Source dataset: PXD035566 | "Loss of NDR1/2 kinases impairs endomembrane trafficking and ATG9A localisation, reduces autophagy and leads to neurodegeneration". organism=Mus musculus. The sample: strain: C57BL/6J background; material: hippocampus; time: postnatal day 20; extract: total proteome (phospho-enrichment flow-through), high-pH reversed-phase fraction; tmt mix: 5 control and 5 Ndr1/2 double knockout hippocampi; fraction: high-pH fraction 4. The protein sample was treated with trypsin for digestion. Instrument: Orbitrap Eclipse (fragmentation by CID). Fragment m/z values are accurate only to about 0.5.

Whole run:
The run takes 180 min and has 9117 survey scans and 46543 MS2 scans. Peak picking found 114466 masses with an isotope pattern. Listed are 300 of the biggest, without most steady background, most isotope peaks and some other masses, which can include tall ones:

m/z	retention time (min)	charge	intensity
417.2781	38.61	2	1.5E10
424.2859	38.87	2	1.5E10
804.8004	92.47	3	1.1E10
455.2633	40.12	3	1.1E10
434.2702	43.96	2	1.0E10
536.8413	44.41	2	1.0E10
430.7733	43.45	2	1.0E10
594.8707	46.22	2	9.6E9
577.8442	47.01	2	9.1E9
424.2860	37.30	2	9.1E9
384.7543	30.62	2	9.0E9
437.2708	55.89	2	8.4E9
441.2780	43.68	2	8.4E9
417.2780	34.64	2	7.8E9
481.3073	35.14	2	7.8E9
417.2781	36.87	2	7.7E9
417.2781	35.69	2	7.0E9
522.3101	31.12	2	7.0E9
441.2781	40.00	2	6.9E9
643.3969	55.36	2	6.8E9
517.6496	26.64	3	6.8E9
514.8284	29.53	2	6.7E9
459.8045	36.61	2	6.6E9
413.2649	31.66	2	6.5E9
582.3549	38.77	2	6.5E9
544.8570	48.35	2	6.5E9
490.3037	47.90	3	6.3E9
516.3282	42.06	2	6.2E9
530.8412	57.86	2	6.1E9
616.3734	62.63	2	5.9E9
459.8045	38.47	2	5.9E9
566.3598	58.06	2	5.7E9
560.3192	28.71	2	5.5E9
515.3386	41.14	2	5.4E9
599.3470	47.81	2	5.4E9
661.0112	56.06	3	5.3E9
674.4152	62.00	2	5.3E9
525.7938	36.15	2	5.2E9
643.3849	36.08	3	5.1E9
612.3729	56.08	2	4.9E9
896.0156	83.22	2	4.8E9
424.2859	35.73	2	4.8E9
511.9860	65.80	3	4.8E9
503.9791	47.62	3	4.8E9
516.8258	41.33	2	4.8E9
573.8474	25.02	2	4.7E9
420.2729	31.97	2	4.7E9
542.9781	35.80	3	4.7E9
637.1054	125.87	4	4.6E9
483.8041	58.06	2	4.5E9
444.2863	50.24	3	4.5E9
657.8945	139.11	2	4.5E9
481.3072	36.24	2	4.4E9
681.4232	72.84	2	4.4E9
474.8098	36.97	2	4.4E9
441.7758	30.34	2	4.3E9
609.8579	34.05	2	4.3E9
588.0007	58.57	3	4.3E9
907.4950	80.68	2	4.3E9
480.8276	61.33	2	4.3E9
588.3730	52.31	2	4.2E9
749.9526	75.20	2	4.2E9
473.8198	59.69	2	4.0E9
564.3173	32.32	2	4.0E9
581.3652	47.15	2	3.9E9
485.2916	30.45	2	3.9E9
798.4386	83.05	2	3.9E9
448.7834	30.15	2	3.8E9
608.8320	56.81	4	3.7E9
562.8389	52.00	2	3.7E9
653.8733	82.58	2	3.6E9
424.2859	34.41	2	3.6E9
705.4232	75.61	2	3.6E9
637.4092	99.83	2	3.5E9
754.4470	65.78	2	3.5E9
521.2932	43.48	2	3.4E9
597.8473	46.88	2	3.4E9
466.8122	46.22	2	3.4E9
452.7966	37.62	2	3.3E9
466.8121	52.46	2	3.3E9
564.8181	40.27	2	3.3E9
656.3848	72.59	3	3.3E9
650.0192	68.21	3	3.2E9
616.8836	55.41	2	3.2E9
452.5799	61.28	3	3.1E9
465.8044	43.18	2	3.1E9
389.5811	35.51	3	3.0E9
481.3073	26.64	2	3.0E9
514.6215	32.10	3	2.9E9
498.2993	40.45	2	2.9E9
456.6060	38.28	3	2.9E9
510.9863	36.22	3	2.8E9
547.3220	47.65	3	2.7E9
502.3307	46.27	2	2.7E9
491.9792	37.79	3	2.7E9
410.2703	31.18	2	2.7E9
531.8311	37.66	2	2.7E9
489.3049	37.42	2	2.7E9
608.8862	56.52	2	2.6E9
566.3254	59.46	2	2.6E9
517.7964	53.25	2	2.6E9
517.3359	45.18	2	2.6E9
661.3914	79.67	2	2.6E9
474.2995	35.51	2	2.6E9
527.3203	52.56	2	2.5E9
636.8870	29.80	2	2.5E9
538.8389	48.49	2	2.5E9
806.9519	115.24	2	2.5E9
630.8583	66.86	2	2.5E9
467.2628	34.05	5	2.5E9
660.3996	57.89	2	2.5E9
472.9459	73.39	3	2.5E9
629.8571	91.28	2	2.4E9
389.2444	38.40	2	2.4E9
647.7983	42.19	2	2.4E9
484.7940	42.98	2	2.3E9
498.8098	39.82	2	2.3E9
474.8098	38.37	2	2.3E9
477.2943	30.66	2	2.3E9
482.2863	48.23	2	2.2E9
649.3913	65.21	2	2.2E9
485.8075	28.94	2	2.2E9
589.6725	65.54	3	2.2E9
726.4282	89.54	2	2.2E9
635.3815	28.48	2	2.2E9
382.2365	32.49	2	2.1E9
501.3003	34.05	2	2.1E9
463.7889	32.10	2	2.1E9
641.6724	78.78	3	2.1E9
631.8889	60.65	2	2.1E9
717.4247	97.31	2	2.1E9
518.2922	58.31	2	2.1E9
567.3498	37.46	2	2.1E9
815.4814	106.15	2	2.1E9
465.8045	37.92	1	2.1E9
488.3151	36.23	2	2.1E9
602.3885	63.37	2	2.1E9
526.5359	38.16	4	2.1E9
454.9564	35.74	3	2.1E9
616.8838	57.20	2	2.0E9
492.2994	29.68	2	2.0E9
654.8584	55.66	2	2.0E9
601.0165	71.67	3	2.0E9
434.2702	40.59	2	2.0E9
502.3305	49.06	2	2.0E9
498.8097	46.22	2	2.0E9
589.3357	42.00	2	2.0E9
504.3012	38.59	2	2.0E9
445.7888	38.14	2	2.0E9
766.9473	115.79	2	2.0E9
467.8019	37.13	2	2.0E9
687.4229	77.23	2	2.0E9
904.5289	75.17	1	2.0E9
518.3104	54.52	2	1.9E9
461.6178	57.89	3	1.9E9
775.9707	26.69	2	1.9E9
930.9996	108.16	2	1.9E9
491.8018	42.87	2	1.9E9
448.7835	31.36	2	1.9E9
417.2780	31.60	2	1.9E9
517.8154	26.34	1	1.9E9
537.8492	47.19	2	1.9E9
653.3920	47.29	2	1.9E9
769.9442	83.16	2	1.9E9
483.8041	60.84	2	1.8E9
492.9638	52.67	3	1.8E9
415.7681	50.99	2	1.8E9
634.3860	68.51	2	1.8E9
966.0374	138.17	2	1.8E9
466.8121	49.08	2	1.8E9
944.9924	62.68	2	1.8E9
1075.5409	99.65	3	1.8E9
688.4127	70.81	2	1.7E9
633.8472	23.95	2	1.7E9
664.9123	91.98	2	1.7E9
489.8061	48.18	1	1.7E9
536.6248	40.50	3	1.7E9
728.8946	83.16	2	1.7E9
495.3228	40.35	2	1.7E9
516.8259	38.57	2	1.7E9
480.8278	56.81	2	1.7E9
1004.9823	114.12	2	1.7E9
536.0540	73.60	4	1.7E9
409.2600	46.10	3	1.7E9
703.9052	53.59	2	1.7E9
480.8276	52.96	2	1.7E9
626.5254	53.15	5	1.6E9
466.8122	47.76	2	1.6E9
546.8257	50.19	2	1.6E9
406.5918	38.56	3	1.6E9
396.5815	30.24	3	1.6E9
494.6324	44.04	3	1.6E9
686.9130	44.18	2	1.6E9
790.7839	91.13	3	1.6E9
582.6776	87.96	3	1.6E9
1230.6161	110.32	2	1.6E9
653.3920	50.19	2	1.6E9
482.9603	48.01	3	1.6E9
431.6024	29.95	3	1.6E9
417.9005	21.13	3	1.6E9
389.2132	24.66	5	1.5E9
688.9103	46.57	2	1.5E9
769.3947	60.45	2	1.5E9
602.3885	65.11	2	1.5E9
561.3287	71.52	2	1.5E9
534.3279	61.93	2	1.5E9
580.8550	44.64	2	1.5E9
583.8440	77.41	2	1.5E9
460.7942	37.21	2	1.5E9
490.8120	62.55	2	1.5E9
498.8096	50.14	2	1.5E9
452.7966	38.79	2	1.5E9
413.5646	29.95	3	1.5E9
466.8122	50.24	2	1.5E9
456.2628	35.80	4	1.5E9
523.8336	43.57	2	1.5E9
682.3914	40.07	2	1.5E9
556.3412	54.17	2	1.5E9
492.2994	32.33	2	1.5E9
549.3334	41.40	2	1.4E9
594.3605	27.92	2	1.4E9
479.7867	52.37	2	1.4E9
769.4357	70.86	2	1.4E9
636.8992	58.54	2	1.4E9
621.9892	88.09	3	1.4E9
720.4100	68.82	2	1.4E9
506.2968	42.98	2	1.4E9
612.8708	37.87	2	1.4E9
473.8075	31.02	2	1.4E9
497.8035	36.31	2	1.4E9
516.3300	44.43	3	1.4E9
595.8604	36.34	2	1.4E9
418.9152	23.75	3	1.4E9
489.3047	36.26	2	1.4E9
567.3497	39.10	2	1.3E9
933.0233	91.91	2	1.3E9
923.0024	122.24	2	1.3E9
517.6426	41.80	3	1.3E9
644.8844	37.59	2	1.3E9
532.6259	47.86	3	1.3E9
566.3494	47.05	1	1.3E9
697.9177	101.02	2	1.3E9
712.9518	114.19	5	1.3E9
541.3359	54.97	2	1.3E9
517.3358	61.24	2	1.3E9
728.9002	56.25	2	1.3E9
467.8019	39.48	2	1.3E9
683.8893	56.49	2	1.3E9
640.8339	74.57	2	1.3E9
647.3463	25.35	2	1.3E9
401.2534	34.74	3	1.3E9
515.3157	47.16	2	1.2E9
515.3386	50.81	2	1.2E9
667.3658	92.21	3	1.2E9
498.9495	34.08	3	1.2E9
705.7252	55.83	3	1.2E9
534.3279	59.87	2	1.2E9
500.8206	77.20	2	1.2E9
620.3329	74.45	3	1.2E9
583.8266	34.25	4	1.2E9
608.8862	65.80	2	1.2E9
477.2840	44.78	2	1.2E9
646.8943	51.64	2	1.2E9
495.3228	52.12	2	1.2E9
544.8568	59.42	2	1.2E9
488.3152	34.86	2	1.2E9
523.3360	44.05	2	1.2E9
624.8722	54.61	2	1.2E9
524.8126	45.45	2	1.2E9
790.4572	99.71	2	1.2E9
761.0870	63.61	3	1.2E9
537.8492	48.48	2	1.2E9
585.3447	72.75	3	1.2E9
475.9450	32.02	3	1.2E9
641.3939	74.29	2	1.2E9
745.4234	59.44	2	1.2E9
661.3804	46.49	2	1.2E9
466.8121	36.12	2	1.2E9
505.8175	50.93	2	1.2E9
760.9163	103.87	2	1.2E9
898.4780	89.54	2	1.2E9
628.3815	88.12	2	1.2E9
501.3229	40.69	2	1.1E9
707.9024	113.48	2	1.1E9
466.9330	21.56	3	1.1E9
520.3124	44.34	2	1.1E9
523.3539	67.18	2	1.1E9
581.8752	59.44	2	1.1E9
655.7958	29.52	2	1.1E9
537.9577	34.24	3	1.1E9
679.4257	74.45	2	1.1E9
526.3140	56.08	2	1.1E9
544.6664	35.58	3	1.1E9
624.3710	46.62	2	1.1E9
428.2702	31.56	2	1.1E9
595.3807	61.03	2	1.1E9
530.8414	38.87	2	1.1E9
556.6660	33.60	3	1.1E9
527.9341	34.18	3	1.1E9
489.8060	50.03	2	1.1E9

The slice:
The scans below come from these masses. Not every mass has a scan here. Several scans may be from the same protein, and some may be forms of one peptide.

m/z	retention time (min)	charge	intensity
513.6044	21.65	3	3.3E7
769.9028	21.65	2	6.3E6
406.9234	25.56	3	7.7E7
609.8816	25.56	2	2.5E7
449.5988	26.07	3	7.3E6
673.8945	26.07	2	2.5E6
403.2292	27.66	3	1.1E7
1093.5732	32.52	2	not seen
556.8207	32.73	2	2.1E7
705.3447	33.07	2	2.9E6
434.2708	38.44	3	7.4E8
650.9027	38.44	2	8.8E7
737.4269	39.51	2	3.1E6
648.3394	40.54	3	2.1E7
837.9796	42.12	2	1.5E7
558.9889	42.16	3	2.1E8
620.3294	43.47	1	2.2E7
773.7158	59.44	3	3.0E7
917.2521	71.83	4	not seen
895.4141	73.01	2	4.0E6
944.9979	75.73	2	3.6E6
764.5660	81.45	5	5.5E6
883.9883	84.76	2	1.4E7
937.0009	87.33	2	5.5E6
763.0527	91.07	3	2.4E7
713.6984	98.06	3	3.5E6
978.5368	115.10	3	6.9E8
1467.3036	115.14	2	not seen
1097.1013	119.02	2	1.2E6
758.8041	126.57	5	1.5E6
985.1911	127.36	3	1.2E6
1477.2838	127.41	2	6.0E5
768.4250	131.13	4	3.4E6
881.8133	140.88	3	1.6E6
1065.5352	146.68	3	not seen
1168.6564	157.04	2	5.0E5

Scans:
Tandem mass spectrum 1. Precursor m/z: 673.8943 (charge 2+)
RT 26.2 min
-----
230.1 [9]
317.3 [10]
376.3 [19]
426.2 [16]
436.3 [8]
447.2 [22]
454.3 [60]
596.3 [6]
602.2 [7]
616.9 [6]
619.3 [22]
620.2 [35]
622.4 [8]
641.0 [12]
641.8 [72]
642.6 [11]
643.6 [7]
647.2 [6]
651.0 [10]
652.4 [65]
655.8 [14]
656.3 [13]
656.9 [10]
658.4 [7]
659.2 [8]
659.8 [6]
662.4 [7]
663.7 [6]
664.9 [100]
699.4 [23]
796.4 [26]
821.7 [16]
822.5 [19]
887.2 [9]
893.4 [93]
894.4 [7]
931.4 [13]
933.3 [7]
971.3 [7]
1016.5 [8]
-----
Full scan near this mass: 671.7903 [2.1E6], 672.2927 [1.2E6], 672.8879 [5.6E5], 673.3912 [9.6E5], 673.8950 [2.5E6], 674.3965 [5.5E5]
Peak annotations:
- 376.3: y1
- 602.2: y3
- 699.4: y4
- 796.4: y5
- 893.4: y6
- 447.2: y6^2
- 317.3: b1
- 454.3: b2
- 436.3: b2-H2O
- 426.2: a2
- 664.9: precursor-H2O^2
- 894.4: y6+i
Possible identities:
1. [TMT6plex]-SHPPPPEK[TMT6plex] [99%]
Source protein: Negative regulator of P-body association (Nbdy, A0A0N4SUI7)

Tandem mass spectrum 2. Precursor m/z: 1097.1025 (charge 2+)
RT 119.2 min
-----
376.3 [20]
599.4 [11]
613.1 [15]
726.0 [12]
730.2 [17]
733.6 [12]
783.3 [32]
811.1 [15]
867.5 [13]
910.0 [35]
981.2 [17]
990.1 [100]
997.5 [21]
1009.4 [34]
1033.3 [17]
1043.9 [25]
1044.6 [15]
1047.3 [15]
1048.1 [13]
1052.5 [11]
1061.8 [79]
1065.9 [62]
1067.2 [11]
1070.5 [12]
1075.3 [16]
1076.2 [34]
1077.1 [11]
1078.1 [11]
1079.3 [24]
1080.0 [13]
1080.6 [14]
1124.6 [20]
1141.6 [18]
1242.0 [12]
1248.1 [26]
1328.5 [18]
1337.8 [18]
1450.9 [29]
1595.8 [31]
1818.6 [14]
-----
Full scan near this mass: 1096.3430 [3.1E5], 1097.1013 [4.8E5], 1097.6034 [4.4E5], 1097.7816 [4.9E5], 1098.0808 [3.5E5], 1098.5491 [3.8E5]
Peak annotations:
- 376.3: y1
- 599.4: b3
Possible identities:
1. [TMT6plex]-LQQPEAASGVLEYAMK[TMT6plex] [60%]
2. other [40%]
Source protein: Serine/threonine-protein kinase mTOR (Mtor, Q9JLN9), if the peptide is right

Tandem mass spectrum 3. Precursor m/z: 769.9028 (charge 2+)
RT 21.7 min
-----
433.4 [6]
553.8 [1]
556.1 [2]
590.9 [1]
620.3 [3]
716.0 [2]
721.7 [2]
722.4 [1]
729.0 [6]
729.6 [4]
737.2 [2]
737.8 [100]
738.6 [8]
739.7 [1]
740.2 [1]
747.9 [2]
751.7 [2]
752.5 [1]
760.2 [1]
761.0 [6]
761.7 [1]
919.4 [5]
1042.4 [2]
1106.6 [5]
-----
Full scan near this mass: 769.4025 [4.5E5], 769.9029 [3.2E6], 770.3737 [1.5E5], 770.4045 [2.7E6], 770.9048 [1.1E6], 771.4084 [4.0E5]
Peak annotations:
- 433.4: y2
- 919.4: y6
- 620.3: b3
- 1106.6: b7
- 761.0: precursor-H2O^2
Possible identities:
1. [TMT6plex]-QM[Oxidation]DTNRDGK[TMT6plex] [90%]
Source protein: Neurocalcin-delta (Ncald, Q91X97)

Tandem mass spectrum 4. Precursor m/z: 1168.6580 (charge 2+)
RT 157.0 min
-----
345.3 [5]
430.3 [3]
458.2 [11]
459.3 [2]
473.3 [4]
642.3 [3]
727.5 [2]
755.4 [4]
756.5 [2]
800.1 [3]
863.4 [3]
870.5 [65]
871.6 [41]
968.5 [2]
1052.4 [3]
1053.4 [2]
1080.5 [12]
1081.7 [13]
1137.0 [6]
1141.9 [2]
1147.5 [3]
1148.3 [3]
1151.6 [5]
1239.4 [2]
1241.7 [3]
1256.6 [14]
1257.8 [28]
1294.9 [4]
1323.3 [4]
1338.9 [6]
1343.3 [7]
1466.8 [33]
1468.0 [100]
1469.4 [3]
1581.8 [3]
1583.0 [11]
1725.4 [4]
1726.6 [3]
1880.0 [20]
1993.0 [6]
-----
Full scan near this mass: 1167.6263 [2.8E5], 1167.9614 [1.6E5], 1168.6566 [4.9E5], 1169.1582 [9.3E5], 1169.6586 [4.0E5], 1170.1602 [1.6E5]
Peak annotations:
- 1256.6: y11
- 1466.8: y13
- 1581.8: y14
- 345.3: b1
- 458.2: b2
- 642.3: b4
- 755.4: b5
- 870.5: b6
- 1080.5: b8
- 430.3: a2
- 727.5: a5
- 459.3: b2+i
- 756.5: b5+i
- 871.6: b6+i
Possible identities:
1. [TMT6plex]-DLPSLDPLPPYVLAEAQLR [90%]
Source protein: Cytoplasmic tRNA 2-thiolation protein 2 (Ctu2, Q3U308)

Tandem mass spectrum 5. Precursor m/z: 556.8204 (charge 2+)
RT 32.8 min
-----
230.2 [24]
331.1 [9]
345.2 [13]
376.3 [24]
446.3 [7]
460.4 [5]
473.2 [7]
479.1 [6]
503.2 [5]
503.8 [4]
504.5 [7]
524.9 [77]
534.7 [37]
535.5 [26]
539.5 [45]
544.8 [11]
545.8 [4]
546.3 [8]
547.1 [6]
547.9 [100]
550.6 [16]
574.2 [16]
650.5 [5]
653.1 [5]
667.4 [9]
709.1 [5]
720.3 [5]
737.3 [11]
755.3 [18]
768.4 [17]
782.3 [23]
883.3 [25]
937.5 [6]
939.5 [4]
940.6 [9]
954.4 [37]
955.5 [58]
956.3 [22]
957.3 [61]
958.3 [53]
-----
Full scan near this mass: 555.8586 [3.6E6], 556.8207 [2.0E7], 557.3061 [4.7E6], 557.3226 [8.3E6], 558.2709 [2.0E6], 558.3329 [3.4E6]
Peak annotations: none
Possible identities: unassigned

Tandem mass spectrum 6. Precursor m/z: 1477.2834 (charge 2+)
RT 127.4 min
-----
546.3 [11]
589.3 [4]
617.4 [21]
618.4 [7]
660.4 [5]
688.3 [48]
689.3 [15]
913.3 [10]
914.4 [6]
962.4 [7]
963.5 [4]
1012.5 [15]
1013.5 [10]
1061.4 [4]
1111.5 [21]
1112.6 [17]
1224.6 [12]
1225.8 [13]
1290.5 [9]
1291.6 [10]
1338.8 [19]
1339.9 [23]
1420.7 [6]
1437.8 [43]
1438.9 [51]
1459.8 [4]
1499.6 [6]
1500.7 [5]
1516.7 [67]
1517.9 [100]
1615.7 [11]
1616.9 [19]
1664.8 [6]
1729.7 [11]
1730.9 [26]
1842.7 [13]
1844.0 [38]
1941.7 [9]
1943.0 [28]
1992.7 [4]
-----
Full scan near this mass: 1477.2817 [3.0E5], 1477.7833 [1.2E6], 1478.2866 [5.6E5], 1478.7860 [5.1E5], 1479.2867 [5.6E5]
Peak annotations:
- 962.4: y8
- 1061.4: y9
- 1290.5: y11
- 1516.7: y13
- 1615.7: y14
- 1729.7: y15
- 1842.7: y16
- 1941.7: y17
- 546.3: b3
- 617.4: b4
- 688.3: b5
- 913.3: b7
- 1012.5: b8
- 1111.5: b9
- 1224.6: b10
- 1338.8: b11
- 1437.8: b12
- 1499.6: y13-NH3
- 1420.7: b12-NH3
- 1517.9: b13-NH3
- 589.3: a4
- 660.4: a5
- 618.4: b4+i
- 689.3: b5+i
- 914.4: b7+i
- 963.5: y8+i
- 1013.5: b8+i
- 1112.6: b9+i
- 1500.7: y13-NH3+i
Possible identities:
1. [TMT6plex]-STQAAPQVVLNVPETQVTC[Carbamidomethyl]LENGLR [99%]
Source protein: Mitochondrial-processing peptidase subunit beta (Pmpcb, Q9CXT8)

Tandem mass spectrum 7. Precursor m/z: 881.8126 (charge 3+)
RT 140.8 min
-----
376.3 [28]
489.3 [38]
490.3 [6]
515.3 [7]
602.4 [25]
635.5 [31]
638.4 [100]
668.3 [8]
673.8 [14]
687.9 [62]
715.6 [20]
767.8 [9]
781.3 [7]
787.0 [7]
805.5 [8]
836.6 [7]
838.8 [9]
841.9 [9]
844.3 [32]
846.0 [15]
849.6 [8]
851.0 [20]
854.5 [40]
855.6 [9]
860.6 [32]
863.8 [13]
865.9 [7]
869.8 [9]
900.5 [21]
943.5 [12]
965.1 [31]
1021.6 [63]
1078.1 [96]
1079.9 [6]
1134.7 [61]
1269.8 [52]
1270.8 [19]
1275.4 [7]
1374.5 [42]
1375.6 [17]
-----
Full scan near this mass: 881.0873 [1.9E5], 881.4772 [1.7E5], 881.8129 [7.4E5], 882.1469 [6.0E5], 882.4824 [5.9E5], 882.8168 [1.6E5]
Peak annotations:
- 376.3: y1
- 489.3: y2
- 602.4: y3
- 715.6: y4
- 844.3: y5
- 943.5: y6
- 1269.8: y9
- 635.5: y9^2
- 849.6: y13^2
- 1275.4: b9
- 638.4: b9^2
- 1374.5: b10
- 687.9: b10^2
- 787.0: b12^2
- 851.0: b13^2
- 900.5: b14^2
- 1021.6: b16^2
- 1078.1: b17^2
- 1134.7: b18^2
- 841.9: b13-H2O^2
- 490.3: y2+i
- 1270.8: y9+i
- 1375.6: b10+i
Possible identities:
1. [TMT6plex]-DFSHDDTLDVPTQVELLIK[TMT6plex] [99%]
Source protein: Serine/threonine-protein kinase mTOR (Mtor, Q9JLN9)

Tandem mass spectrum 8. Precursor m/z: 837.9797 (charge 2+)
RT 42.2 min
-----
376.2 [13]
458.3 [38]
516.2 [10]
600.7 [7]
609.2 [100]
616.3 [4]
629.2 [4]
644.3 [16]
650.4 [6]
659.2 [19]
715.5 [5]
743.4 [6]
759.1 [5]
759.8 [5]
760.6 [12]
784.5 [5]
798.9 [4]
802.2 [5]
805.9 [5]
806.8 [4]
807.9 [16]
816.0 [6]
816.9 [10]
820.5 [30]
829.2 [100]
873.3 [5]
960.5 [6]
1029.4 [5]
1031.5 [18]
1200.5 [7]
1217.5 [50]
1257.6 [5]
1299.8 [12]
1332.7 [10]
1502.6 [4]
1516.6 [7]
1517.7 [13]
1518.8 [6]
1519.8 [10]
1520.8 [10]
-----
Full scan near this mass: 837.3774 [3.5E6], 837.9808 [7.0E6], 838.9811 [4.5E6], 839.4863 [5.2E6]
Peak annotations:
- 376.2: y1
- 760.6: y4
- 960.5: y6
- 1031.5: y7
- 516.2: y7^2
- 1217.5: y9
- 609.2: y9^2
- 1332.7: y10
- 458.3: b2
- 644.3: b4
- 715.5: b5
- 802.2: b6
- 1029.4: b8
- 1299.8: b10
- 650.4: b10^2
- 629.2: y3-NH3
- 743.4: y4-NH3
- 1200.5: y9-NH3
- 784.5: b6-H2O
- 616.3: a4
- 829.2: precursor-H2O^2
Possible identities:
1. [TMT6plex]-LDGEASINNRK[TMT6plex] [99%]
Source protein: Activator of 90 kDa heat shock protein ATPase homolog 1 (Ahsa1, Q8BK64)

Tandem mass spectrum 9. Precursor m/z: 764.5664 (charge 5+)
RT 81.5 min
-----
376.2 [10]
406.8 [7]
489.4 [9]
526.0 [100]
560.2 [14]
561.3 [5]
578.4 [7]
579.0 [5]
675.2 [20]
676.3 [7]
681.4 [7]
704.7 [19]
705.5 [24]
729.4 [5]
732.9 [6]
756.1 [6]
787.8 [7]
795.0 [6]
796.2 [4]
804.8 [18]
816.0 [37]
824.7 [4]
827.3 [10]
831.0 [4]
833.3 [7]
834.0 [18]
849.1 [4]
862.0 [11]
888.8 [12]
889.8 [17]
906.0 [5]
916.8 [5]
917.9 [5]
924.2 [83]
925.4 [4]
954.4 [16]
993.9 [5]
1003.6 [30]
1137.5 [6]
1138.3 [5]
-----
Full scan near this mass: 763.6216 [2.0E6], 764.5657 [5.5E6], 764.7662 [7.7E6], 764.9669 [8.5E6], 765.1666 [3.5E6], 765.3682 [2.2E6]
Peak annotations:
- 376.2: y1
- 489.4: y2
- 560.2: y3
- 675.2: y4
- 406.8: y5^2
- 578.4: y8^2
- 704.7: y11^2
- 824.7: y20^3
- 924.2: y23^3
- 526.0: b7^2
- 889.8: b14^2
- 888.8: b22^3
- 954.4: b24^3
- 561.3: y3+i
- 676.3: y4+i
Possible identities:
1. [TMT6plex]-GC[Carbamidomethyl]GQRFDPEANSDDAC[Carbamidomethyl]TYHPGVPVFHDALK[TMT6plex] [90%]
Source protein: Cysteine and histidine-rich domain-containing protein 1 (Chordc1, Q9D1P4)

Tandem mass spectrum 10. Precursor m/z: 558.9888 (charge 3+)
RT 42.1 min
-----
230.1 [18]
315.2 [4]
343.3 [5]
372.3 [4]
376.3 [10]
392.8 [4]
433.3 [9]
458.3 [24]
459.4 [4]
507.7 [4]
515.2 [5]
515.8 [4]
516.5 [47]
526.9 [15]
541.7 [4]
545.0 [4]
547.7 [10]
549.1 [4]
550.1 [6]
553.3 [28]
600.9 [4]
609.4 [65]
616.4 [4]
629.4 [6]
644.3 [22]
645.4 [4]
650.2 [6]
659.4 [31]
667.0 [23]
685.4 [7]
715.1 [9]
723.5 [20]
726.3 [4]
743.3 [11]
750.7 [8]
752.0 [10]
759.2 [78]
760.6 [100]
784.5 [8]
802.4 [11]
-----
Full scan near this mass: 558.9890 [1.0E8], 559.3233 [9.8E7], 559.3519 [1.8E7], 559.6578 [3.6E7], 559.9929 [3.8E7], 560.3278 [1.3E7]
Same neutral mass as scan 8, in a different charge state and at about the same time. Recurring here: that scan's b4, b6, y1, y4, y7^2 and y9^2.
Peak annotations:
- 376.3: y1
- 760.6: y4
- 516.5: y7^2
- 609.4: y9^2
- 667.0: y10^2
- 343.3: b1
- 644.3: b4
- 802.4: b6
- 629.4: y3-NH3
- 743.3: y4-NH3
- 784.5: b6-H2O
- 392.8: b6-H2O^2
- 315.2: a1
- 458.3: b2 or b7^2
- 553.3: precursor-H2O^3
- 645.4: b4+i
Possible identities:
1. [TMT6plex]-LDGEASINNRK[TMT6plex] [99%]
Source protein: Activator of 90 kDa heat shock protein ATPase homolog 1 (Ahsa1, Q8BK64)

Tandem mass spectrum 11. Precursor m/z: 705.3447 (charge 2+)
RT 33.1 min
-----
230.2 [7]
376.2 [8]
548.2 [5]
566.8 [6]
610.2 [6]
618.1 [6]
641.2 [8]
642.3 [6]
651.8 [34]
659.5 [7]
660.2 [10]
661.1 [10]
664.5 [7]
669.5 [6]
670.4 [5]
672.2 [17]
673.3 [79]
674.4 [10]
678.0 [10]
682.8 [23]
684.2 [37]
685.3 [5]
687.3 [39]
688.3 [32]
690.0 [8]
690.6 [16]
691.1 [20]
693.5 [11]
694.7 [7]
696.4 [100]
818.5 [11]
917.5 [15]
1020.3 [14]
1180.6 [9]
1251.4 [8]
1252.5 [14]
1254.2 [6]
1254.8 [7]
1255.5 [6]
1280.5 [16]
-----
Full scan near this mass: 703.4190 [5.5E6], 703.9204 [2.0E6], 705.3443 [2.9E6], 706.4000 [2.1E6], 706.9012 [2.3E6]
Peak annotations:
- 1020.3: y10
- 818.5: b6
- 917.5: b7
- 696.4: precursor-H2O^2
Possible identities:
1. [TMT6plex]-C[Carbamidomethyl]GSANVVSC[Carbamidomethyl]AR [90%]
Source protein: Integrin beta-8 (Itgb8, Q0VBD0)

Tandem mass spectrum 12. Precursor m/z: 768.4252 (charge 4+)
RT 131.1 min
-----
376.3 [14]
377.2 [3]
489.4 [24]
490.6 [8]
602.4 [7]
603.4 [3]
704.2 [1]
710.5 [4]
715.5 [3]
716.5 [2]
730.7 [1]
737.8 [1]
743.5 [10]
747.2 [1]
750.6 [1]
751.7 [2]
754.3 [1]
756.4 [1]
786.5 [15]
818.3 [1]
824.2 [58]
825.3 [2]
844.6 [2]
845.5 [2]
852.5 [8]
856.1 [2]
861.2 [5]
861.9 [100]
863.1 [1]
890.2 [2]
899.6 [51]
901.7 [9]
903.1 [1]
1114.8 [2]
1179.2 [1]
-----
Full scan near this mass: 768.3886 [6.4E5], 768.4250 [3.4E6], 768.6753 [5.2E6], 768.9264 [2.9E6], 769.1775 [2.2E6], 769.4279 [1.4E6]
Compared with scan 7, this peptide measures about 427.26 Da heavier. Recurring here: that scan's y1, y2, y3 and y4. Moved by the same mass, divided by the ion's charge: that scan's b10^2 to 901.7 (b14^2 here).
Peak annotations:
- 376.3: y1
- 489.4: y2
- 602.4: y3
- 715.5: y4
- 901.7: b14^2
- 743.5: b18^3
- 824.2: b20^3
- 861.9: b21^3
- 899.6: b22^3
- 377.2: y1+i
- 490.6: y2+i
- 603.4: y3+i
Possible identities:
1. [TMT6plex]-LTGRDFSHDDTLDVPTQVELLIK[TMT6plex] [90%]
Source protein: Serine/threonine-protein kinase mTOR (Mtor, Q9JLN9)

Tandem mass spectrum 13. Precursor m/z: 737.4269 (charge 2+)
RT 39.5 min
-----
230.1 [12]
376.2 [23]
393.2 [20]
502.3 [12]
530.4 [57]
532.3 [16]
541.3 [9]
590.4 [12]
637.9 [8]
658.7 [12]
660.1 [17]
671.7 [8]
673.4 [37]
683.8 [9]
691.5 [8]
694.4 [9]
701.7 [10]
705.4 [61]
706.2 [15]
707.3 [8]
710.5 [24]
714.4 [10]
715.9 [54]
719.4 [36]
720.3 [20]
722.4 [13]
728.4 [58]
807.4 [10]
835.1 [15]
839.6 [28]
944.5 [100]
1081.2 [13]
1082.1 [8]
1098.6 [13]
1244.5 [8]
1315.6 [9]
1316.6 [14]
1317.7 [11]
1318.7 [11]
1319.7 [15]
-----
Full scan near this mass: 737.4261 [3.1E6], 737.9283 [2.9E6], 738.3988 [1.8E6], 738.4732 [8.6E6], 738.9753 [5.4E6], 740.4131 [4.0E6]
Peak annotations:
- 376.2: y1
- 590.4: y3
- 719.4: y4
- 944.5: y6
- 541.3: y7^2
- 393.2: b1
- 530.4: b2
- 1098.6: b7
- 532.3: y7-H2O^2
- 502.3: a2
- 728.4: precursor-H2O^2
- 720.3: y4+i
Possible identities:
1. [TMT6plex]-YHPQETLK[TMT6plex] [98%]
Source protein: Nuclear factor 1 A-type (Nfia, Q02780)

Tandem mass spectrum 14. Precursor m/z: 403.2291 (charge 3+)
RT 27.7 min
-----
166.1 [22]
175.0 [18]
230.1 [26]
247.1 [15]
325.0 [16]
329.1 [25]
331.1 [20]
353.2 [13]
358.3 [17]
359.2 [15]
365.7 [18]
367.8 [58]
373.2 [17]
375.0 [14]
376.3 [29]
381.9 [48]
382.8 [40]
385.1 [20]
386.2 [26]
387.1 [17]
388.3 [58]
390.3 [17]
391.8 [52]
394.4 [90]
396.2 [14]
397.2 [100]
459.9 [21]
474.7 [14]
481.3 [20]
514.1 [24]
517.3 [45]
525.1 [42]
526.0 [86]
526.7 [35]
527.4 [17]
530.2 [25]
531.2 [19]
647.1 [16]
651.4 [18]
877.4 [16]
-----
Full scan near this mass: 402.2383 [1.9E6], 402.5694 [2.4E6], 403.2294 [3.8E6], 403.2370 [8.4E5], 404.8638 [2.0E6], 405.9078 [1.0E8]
Peak annotations:
- 175.0: y1
- 331.1: y2
- 166.1: y2^2
- 230.1: y5^3
- 390.3: b1
- 877.4: b5
- 517.3: b6^2
- 397.2: precursor-H2O^3
Possible identities:
1. [TMT6plex]-C[Carbamidomethyl]MRSIRR [35%]
2. [TMT6plex]-AQTFAERR [25%]
3. other [40%]

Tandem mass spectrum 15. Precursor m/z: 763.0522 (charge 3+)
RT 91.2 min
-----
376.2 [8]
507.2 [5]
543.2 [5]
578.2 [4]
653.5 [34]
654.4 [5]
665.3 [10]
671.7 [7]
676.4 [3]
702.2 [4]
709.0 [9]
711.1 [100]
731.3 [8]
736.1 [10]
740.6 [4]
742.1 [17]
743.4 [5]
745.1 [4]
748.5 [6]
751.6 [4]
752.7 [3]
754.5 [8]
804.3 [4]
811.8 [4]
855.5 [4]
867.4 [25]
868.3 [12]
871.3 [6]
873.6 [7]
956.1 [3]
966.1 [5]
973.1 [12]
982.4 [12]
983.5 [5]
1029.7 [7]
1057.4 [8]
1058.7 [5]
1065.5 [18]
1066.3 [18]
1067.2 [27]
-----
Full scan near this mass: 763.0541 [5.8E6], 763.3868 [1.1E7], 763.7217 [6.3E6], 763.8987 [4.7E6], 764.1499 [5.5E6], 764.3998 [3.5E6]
Peak annotations:
- 376.2: y1
- 507.2: y2
- 578.2: y3
- 665.3: y4
- 867.4: y6
- 982.4: y7
- 709.0: y10^2
- 973.1: y15^2
- 543.2: b3
- 871.3: b6
- 653.5: b9^2
- 711.1: b10^2
- 811.8: b12^2
- 855.5: b13^2
- 868.3: y6+i
- 983.5: y7+i
Possible identities:
1. [TMT6plex]-LAEQAERYDDMASAMK[TMT6plex] [99%]
Source protein: 14-3-3 protein eta (Ywhah, P68510)

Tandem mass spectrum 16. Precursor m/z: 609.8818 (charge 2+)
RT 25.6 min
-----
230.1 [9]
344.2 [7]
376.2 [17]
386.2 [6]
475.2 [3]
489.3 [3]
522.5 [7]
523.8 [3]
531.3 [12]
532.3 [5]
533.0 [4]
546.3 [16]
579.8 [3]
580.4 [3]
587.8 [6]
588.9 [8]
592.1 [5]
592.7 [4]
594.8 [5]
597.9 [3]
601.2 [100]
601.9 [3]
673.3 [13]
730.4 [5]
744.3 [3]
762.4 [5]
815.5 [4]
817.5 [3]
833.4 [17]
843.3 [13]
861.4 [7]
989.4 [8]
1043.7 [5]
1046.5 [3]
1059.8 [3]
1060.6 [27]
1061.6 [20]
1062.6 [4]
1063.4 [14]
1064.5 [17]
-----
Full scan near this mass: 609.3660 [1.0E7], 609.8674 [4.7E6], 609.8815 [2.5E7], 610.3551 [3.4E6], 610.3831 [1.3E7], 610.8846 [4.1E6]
Peak annotations:
- 376.2: y1
- 475.2: y2
- 546.3: y3
- 762.4: y5
- 833.4: y6
- 386.2: b1
- 673.3: b4
- 843.3: b6
- 601.2: precursor-H2O^2
Possible identities:
1. [TMT6plex]-RASEAVK[TMT6plex] [99%]
Source protein: Mitochondrial proton/calcium exchanger protein (Letm1, Q9Z2I0)

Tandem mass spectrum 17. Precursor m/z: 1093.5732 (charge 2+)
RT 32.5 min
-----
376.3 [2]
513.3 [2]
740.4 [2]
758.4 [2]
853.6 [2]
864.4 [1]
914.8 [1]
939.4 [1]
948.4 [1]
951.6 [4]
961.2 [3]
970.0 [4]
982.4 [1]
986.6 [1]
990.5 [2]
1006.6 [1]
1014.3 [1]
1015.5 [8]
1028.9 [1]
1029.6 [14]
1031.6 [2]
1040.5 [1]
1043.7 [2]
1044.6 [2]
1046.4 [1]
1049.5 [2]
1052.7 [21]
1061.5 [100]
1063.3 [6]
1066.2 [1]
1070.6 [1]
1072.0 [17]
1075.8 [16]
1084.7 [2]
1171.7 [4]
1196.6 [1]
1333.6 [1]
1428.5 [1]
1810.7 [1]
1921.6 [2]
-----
Peak annotations:
- 376.3: y1
- 1015.5: y7
- 758.4: b5
- 1171.7: b9
- 740.4: b5-H2O
- 1084.7: precursor-H2O^2
Possible identities:
1. [TMT6plex]-SRGVEAARDNM[Oxidation]FSGSK[TMT6plex] [60%]
2. other [40%]
Source protein: Glucose-6-phosphate isomerase (Gpi, P06745), if the peptide is right

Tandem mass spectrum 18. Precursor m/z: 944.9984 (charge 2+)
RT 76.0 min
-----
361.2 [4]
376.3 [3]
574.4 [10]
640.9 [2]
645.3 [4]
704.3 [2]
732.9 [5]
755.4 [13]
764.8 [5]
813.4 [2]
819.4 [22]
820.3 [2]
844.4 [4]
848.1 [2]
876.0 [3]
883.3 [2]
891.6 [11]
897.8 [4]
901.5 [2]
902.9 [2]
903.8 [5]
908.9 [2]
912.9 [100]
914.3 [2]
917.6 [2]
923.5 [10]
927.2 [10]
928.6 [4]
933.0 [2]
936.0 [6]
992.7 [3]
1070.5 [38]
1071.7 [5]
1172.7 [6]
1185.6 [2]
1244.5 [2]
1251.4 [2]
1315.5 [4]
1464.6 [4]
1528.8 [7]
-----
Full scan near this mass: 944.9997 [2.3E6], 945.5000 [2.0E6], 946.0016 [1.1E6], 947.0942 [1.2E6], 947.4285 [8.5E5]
Peak annotations:
- 376.3: y1
- 574.4: y3
- 645.3: y4
- 844.4: y6
- 1070.5: y8
- 1185.6: y9
- 1528.8: y12
- 764.8: y12^2
- 361.2: b1
- 704.3: b4
- 819.4: b5
- 1244.5: b9
- 1315.5: b10
- 755.4: y5-H2O
- 936.0: precursor-H2O^2
- 820.3: b5+i
- 1071.7: y8+i
Possible identities:
1. [TMT6plex]-MPM[Oxidation]VDPEAQAPTK[TMT6plex] [98%]
Source protein: Muscarinic acetylcholine receptor M1 (Chrm1, P12657)

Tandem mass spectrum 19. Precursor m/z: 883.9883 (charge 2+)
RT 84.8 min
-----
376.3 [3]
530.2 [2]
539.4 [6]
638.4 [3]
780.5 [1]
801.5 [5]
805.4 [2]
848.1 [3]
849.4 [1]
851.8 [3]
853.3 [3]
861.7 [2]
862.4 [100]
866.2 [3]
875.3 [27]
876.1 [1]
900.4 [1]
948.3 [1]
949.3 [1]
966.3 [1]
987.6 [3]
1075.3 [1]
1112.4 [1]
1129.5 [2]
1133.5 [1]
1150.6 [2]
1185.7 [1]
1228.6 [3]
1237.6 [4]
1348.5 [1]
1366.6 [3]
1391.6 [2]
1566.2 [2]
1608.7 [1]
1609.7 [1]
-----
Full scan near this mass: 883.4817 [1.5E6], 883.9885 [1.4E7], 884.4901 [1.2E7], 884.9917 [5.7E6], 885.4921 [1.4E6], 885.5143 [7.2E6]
Peak annotations:
- 376.3: y1
- 805.4: y5
- 1391.6: b10
- 1228.6: y9-H2O
Possible identities:
1. [TMT6plex]-W[Trp->Kynurenin]TLVNDETQAK[TMT6plex] [25%]
2. [TMT6plex]-M[Oxidation]DAANGAPRVYK[TMT6plex] [15%]
3. other [60%]
Source protein: Serine/threonine-protein kinase mTOR (Mtor, Q9JLN9), if the peptide is right

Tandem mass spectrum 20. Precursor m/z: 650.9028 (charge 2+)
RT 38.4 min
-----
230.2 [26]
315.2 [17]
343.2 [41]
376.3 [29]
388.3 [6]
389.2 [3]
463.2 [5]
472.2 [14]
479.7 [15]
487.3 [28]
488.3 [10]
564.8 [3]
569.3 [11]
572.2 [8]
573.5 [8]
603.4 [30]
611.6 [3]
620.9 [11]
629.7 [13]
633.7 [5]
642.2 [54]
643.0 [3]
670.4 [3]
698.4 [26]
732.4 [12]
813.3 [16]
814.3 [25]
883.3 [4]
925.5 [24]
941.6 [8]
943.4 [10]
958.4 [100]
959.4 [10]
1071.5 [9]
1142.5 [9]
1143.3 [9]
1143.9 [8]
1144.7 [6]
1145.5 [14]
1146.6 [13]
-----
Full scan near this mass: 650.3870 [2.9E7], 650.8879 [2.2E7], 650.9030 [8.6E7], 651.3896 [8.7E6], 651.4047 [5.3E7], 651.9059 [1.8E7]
Peak annotations:
- 376.3: y1
- 603.4: y3
- 732.4: y4
- 958.4: y6
- 479.7: y6^2
- 343.2: b1
- 569.3: b3
- 698.4: b4
- 925.5: b6
- 463.2: b6^2
- 941.6: y6-NH3
- 315.2: a1
- 670.4: a4
- 642.2: precursor-H2O^2
- 959.4: y6+i
Possible identities:
1. [TMT6plex]-LPEEARK[TMT6plex] [90%]
Source protein: Glucose-6-phosphate isomerase (Gpi, P06745)

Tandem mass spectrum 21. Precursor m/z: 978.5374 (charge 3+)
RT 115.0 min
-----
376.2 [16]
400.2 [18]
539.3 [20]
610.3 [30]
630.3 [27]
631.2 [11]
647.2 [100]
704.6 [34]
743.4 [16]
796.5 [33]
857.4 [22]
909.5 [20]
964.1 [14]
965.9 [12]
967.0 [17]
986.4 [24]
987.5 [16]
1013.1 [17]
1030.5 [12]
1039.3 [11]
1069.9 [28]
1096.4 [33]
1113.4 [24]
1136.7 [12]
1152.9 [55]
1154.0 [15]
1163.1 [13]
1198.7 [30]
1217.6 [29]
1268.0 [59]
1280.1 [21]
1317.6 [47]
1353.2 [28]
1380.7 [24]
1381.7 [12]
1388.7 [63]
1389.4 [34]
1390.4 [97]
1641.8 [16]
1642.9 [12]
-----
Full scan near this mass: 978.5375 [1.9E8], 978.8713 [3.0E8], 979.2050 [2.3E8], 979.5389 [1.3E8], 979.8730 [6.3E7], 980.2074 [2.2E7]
Peak annotations:
- 376.2: y1
- 539.3: y2
- 610.3: y3
- 796.5: y5
- 909.5: y6
- 1136.7: y8
- 647.2: y9^2
- 704.6: y10^2
- 1039.3: y16^2
- 1096.4: y17^2
- 1152.9: y18^2
- 1217.6: y19^2
- 1268.0: y20^2
- 1317.6: y21^2
- 400.2: b2
- 630.3: b4
- 743.4: b5
- 857.4: b6
- 986.4: b7
- 1641.8: b13
- 1013.1: b16^2
- 1069.9: b17^2
- 1113.4: b18^2
- 1280.1: b21^2
- 1030.5: y16-NH3^2 or y16-H2O^2
- 631.2: b4+i
- 987.5: b7+i
- 1642.9: b13+i
Possible identities:
1. [TMT6plex]-AVTELNEPLSNEDRNLLSVAYK[TMT6plex] [99%]
Source protein: 14-3-3 protein eta (Ywhah, P68510)

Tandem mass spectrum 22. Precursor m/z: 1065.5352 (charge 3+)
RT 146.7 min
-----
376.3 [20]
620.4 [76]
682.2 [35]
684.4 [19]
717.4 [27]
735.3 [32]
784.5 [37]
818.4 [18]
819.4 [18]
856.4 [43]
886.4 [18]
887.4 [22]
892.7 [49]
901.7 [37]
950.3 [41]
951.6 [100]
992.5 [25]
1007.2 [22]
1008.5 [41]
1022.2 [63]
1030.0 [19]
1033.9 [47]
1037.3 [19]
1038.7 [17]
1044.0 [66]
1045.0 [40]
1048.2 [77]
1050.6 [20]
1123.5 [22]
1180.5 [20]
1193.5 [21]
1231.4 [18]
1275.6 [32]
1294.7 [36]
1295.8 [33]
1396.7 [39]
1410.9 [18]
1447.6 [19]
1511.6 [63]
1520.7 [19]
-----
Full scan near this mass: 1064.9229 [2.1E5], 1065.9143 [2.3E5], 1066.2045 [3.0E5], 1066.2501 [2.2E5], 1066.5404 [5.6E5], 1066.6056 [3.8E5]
Peak annotations:
- 950.3: y8
- 1193.5: y11
- 1294.7: y12
- 1007.2: b7
- 784.5: b12^2
- 901.7: b14^2
- 1123.5: b19^2
- 682.2: b4-NH3
- 992.5: b16-H2O^2
- 1231.4: b21-NH3^2 or b21-H2O^2
- 1295.8: y12+i
Possible identities:
1. [TMT6plex]-DQPENGHLGFQDSFVTSGVFSVTELVR [90%]
Source protein: Nuclear factor 1 A-type (Nfia, Q02780)

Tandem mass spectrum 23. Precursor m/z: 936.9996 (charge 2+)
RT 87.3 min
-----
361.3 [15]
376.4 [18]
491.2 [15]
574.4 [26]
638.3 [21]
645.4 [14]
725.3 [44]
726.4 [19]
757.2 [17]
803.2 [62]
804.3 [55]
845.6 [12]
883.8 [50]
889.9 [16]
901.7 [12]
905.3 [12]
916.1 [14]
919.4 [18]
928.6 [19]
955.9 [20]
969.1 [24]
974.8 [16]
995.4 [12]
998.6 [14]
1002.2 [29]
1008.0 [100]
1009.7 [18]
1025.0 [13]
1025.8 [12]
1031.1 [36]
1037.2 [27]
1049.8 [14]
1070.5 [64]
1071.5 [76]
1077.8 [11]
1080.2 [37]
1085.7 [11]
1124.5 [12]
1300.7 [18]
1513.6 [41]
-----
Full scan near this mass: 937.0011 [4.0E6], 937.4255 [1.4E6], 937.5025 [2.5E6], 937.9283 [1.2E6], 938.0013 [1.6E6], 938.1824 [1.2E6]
Compared with scan 18, the neutral mass is about 16.00 Da lighter. Recurring here: that scan's b1, y1, y3, y4 and y8. Moved by the same mass, divided by the ion's charge: that scan's b5 to 803.2, y12^2 to 757.2.
Peak annotations:
- 376.4: y1
- 574.4: y3
- 645.4: y4
- 1070.5: y8
- 757.2: y12^2
- 361.3: b1
- 803.2: b5
Possible identities:
1. [TMT6plex]-MPMVDPEAQAPTK[TMT6plex] [90%]
Source protein: Muscarinic acetylcholine receptor M1 (Chrm1, P12657)

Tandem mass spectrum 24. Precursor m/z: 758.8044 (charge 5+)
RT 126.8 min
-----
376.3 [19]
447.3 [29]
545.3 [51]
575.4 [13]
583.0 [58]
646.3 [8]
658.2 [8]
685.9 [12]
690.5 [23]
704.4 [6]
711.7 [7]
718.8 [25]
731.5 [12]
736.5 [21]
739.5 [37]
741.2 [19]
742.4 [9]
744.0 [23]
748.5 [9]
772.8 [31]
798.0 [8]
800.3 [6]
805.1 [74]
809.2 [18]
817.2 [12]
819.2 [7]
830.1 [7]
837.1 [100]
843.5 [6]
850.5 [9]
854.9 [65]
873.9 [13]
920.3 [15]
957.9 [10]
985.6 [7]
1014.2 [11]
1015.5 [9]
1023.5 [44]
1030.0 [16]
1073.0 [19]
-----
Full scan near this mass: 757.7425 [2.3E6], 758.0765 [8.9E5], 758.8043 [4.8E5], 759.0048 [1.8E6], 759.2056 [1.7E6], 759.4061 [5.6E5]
Peak annotations:
- 376.3: y1
- 447.3: y2
- 575.4: y3
- 704.4: y4
- 819.2: y5
- 920.3: y6
- 850.5: y13^2
- 1023.5: y16^2
- 748.5: b9^2
- 817.2: b10^2
- 873.9: b11^2
- 957.9: b21^3
- 1015.5: y7-H2O
- 1014.2: y16-H2O^2
- 690.5: a2
Possible identities:
1. [TMT6plex]-K[TMT6plex]MDEYVASLHLPTFDAHLTELTDEQAK[TMT6plex] [99%]
Source protein: Putative adenosylhomocysteinase 3 (Ahcyl2, Q68FL4)

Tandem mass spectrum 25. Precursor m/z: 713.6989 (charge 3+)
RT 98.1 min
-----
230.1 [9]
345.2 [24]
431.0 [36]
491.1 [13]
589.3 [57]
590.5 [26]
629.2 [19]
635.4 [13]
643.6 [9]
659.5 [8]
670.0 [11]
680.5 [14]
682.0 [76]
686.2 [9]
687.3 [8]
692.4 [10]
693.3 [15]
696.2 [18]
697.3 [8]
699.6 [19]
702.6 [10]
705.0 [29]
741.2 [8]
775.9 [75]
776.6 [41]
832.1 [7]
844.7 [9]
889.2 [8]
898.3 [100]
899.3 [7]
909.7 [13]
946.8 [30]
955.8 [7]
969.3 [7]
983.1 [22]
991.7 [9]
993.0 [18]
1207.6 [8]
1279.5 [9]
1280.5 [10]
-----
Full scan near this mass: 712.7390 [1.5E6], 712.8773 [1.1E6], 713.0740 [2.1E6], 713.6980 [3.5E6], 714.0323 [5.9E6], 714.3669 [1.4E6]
Peak annotations:
- 589.3: y5
- 431.0: y7^2
- 898.3: y15^2
- 345.2: b1
- 741.2: b5
- 1279.5: b9
- 775.9: b11^2
- 909.7: b14^2
- 983.1: b15^2
- 686.2: y6-H2O
Possible identities:
1. [TMT6plex]-DPQGNYFIDRDGPLFR [90%]
Source protein: BTB/POZ domain-containing protein KCTD6 (Kctd6, Q8BNL5)

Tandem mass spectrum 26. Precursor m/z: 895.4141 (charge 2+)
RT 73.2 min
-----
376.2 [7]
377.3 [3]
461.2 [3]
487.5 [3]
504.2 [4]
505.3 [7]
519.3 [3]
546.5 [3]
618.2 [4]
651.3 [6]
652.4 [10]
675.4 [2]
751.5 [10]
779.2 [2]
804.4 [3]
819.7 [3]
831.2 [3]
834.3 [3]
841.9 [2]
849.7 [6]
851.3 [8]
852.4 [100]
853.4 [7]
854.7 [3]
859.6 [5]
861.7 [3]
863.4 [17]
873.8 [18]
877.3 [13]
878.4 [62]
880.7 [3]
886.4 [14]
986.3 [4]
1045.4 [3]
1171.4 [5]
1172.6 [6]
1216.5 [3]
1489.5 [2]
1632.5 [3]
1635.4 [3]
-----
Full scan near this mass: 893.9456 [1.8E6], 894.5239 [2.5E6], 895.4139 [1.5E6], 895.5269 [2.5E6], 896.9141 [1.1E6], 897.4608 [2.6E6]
Peak annotations:
- 986.3: y7
- 1216.5: y9
- 1489.5: y11
- 461.2: b2
- 675.4: b4
- 804.4: b5
- 1045.4: b7
- 546.5: a3
- 886.4: precursor-H2O^2
Possible identities:
1. [TMT6plex]-AC[Carbamidomethyl]ITEQLC[Carbamidomethyl]YSC[Carbamidomethyl]R [90%]
Source protein: Cytoplasmic tRNA 2-thiolation protein 2 (Ctu2, Q3U308)

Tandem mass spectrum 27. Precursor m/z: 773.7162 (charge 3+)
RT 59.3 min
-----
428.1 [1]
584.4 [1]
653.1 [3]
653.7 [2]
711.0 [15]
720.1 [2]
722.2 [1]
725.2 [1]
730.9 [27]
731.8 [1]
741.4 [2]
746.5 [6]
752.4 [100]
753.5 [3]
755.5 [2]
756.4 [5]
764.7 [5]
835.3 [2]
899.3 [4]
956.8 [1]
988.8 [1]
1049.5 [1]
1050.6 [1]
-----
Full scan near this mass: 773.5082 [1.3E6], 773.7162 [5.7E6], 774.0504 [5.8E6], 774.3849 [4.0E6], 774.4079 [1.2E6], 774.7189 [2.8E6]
Peak annotations:
- 752.4: y5
- 711.0: b10^2
- 753.5: y5+i
Possible identities:
1. [TMT6plex]-LAEQAERYDDM[Oxidation]ASAM[Oxidation]K[TMT6plex] [90%]
Source protein: 14-3-3 protein eta (Ywhah, P68510)

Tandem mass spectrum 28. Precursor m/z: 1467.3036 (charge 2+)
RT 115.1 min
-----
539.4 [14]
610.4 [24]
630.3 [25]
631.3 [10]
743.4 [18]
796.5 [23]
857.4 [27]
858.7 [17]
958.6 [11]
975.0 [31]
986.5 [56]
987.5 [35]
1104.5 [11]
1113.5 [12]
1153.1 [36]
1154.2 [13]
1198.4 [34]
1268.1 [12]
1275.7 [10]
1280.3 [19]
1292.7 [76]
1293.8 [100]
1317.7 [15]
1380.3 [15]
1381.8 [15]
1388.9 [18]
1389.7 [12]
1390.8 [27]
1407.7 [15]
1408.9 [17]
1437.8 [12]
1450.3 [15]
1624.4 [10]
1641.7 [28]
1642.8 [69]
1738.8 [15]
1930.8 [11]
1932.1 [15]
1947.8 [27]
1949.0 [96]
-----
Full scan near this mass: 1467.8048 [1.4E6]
Same neutral mass as scan 21, at another charge and at about the same time. Shared peaks include scan 21's b6, b7, b13, y2, y3, y5, y18^2 and y20^2.
Peak annotations:
- 539.4: y2
- 610.4: y3
- 796.5: y5
- 1292.7: y9
- 1407.7: y10
- 975.0: y15^2
- 1153.1: y18^2
- 1268.1: y20^2
- 630.3: b4
- 743.4: b5
- 857.4: b6
- 986.5: b7
- 1641.7: b13
- 1198.4: b20^2
- 1275.7: y9-NH3
- 1390.8: y10-NH3
- 958.6: a7
- 631.3: b4+i
- 987.5: b7+i
Possible identities:
1. [TMT6plex]-AVTELNEPLSNEDRNLLSVAYK[TMT6plex] [99%]
Source protein: 14-3-3 protein eta (Ywhah, P68510)

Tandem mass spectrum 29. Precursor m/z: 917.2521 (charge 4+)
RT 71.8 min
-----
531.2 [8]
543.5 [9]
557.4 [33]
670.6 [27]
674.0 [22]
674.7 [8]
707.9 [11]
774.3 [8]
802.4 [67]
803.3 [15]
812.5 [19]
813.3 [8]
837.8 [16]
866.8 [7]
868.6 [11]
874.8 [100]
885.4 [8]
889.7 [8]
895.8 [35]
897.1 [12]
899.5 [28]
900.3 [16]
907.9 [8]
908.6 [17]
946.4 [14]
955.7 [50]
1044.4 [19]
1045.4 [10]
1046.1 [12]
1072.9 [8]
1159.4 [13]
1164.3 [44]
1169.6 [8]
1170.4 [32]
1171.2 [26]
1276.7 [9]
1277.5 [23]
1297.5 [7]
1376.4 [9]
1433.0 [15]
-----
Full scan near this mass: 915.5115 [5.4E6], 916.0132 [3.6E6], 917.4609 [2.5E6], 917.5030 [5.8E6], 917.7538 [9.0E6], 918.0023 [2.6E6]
Peak annotations:
- 802.4: y8
- 1044.4: y10
- 1159.4: y11
- 1164.3: y21^2
- 1277.5: y23^2
- 557.4: b6^2
- 670.6: b8^2
- 946.4: b11^2
- 874.8: b19^3
- 1376.4: b20^2
- 1433.0: b21^2
- 955.7: b21^3
- 531.2: y5 or b3
- 1046.1: y26^3 or b24^3
- 803.3: y8+i
- 1045.4: y10+i
Possible identities:
1. [TMT6plex]-SITPQK[TMT6plex]PEPK[TMT6plex]PETGSGNADEIPSSVVASR [99%]
Source protein: Oligophrenin-1 (Ophn1, Q99J31)

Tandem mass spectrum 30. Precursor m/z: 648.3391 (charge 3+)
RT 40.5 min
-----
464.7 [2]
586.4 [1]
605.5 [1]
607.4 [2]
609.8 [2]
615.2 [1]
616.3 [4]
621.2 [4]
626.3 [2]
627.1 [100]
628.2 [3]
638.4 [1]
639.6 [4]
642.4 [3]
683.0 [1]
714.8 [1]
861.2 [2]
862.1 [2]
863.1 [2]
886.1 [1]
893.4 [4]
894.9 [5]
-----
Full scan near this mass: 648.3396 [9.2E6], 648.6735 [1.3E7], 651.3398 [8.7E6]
Peak annotations:
- 642.4: precursor-H2O^3
Possible identities:
1. [TMT6plex]-GVEAARDNM[Oxidation]FSGSK[TMT6plex] [90%]
Source protein: Glucose-6-phosphate isomerase (Gpi, P06745)

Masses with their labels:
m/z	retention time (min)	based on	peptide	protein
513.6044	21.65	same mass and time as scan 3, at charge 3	[TMT6plex]-QM[Oxidation]DTNRDGK[TMT6plex]	Ncald
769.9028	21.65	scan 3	[TMT6plex]-QM[Oxidation]DTNRDGK[TMT6plex]	Ncald
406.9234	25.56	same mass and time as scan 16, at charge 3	[TMT6plex]-RASEAVK[TMT6plex]	Letm1
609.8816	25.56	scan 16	[TMT6plex]-RASEAVK[TMT6plex]	Letm1
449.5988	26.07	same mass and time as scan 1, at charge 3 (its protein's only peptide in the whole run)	[TMT6plex]-SHPPPPEK[TMT6plex]	Nbdy (rests on one peptide)
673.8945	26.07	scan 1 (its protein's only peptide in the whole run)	[TMT6plex]-SHPPPPEK[TMT6plex]	Nbdy (rests on one peptide)
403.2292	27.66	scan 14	[TMT6plex]-C[Carbamidomethyl]MRSIRR (only a guess)	-
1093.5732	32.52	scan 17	[TMT6plex]-SRGVEAARDNM[Oxidation]FSGSK[TMT6plex] (uncertain)	Gpi, if the peptide is right
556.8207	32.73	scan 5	not assigned	-
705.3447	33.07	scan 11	[TMT6plex]-C[Carbamidomethyl]GSANVVSC[Carbamidomethyl]AR	Itgb8
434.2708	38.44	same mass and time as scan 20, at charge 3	[TMT6plex]-LPEEARK[TMT6plex]	Gpi
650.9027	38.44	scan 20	[TMT6plex]-LPEEARK[TMT6plex]	Gpi
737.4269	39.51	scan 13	[TMT6plex]-YHPQETLK[TMT6plex]	Nfia
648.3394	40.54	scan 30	[TMT6plex]-GVEAARDNM[Oxidation]FSGSK[TMT6plex]	Gpi
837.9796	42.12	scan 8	[TMT6plex]-LDGEASINNRK[TMT6plex]	Ahsa1
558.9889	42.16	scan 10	[TMT6plex]-LDGEASINNRK[TMT6plex]	Ahsa1
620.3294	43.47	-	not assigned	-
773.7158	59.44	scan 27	[TMT6plex]-LAEQAERYDDM[Oxidation]ASAM[Oxidation]K[TMT6plex]	Ywhah
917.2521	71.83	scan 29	[TMT6plex]-SITPQK[TMT6plex]PEPK[TMT6plex]PETGSGNADEIPSSVVASR	Ophn1
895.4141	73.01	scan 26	[TMT6plex]-AC[Carbamidomethyl]ITEQLC[Carbamidomethyl]YSC[Carbamidomethyl]R	Ctu2
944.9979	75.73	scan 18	[TMT6plex]-MPM[Oxidation]VDPEAQAPTK[TMT6plex]	Chrm1
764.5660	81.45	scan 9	[TMT6plex]-GC[Carbamidomethyl]GQRFDPEANSDDAC[Carbamidomethyl]TYHPGVPVFHDALK[TMT6plex]	Chordc1
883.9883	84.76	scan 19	[TMT6plex]-W[Trp->Kynurenin]TLVNDETQAK[TMT6plex] (only a guess)	Mtor, if the peptide is right
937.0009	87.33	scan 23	[TMT6plex]-MPMVDPEAQAPTK[TMT6plex]	Chrm1
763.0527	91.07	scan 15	[TMT6plex]-LAEQAERYDDMASAMK[TMT6plex]	Ywhah
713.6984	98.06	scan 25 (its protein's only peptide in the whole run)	[TMT6plex]-DPQGNYFIDRDGPLFR	Kctd6 (rests on one peptide)
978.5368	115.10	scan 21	[TMT6plex]-AVTELNEPLSNEDRNLLSVAYK[TMT6plex]	Ywhah
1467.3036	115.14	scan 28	[TMT6plex]-AVTELNEPLSNEDRNLLSVAYK[TMT6plex]	Ywhah
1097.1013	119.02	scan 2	[TMT6plex]-LQQPEAASGVLEYAMK[TMT6plex] (uncertain)	Mtor, if the peptide is right
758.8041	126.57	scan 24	[TMT6plex]-K[TMT6plex]MDEYVASLHLPTFDAHLTELTDEQAK[TMT6plex]	Ahcyl2
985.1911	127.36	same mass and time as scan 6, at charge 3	[TMT6plex]-STQAAPQVVLNVPETQVTC[Carbamidomethyl]LENGLR	Pmpcb
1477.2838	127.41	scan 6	[TMT6plex]-STQAAPQVVLNVPETQVTC[Carbamidomethyl]LENGLR	Pmpcb
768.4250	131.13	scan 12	[TMT6plex]-LTGRDFSHDDTLDVPTQVELLIK[TMT6plex]	Mtor
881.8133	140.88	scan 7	[TMT6plex]-DFSHDDTLDVPTQVELLIK[TMT6plex]	Mtor
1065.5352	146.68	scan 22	[TMT6plex]-DQPENGHLGFQDSFVTSGVFSVTELVR	Nfia
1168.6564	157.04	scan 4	[TMT6plex]-DLPSLDPLPPYVLAEAQLR	Ctu2

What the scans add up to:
- Scans 4 and 26: 2 peptides of Cytoplasmic tRNA 2-thiolation protein 2 (Ctu2, Q3U308). These scans cover residues 458-469 and 474-492 of its 514 residues.
- Scans 7 and 12: 2 peptides of Serine/threonine-protein kinase mTOR (Mtor, Q9JLN9). These scans cover residues 2508-2530 of its 2549 residues. Scans 2 and 19 may belong here too.
- Scans 13 and 22: 2 peptides of Nuclear factor 1 A-type (Nfia, Q02780). These scans cover residues 227-253 and 413-420 of its 532 residues.
- Scans 15, 21, 27 and 28: 2 peptides of 14-3-3 protein eta (Ywhah, P68510). These scans cover residues 13-50 of its 246 residues.
- Scans 20 and 30: 2 peptides of Glucose-6-phosphate isomerase (Gpi, P06745). These scans cover residues 76-89 and 441-447 of its 558 residues. Scan 17 may belong here too.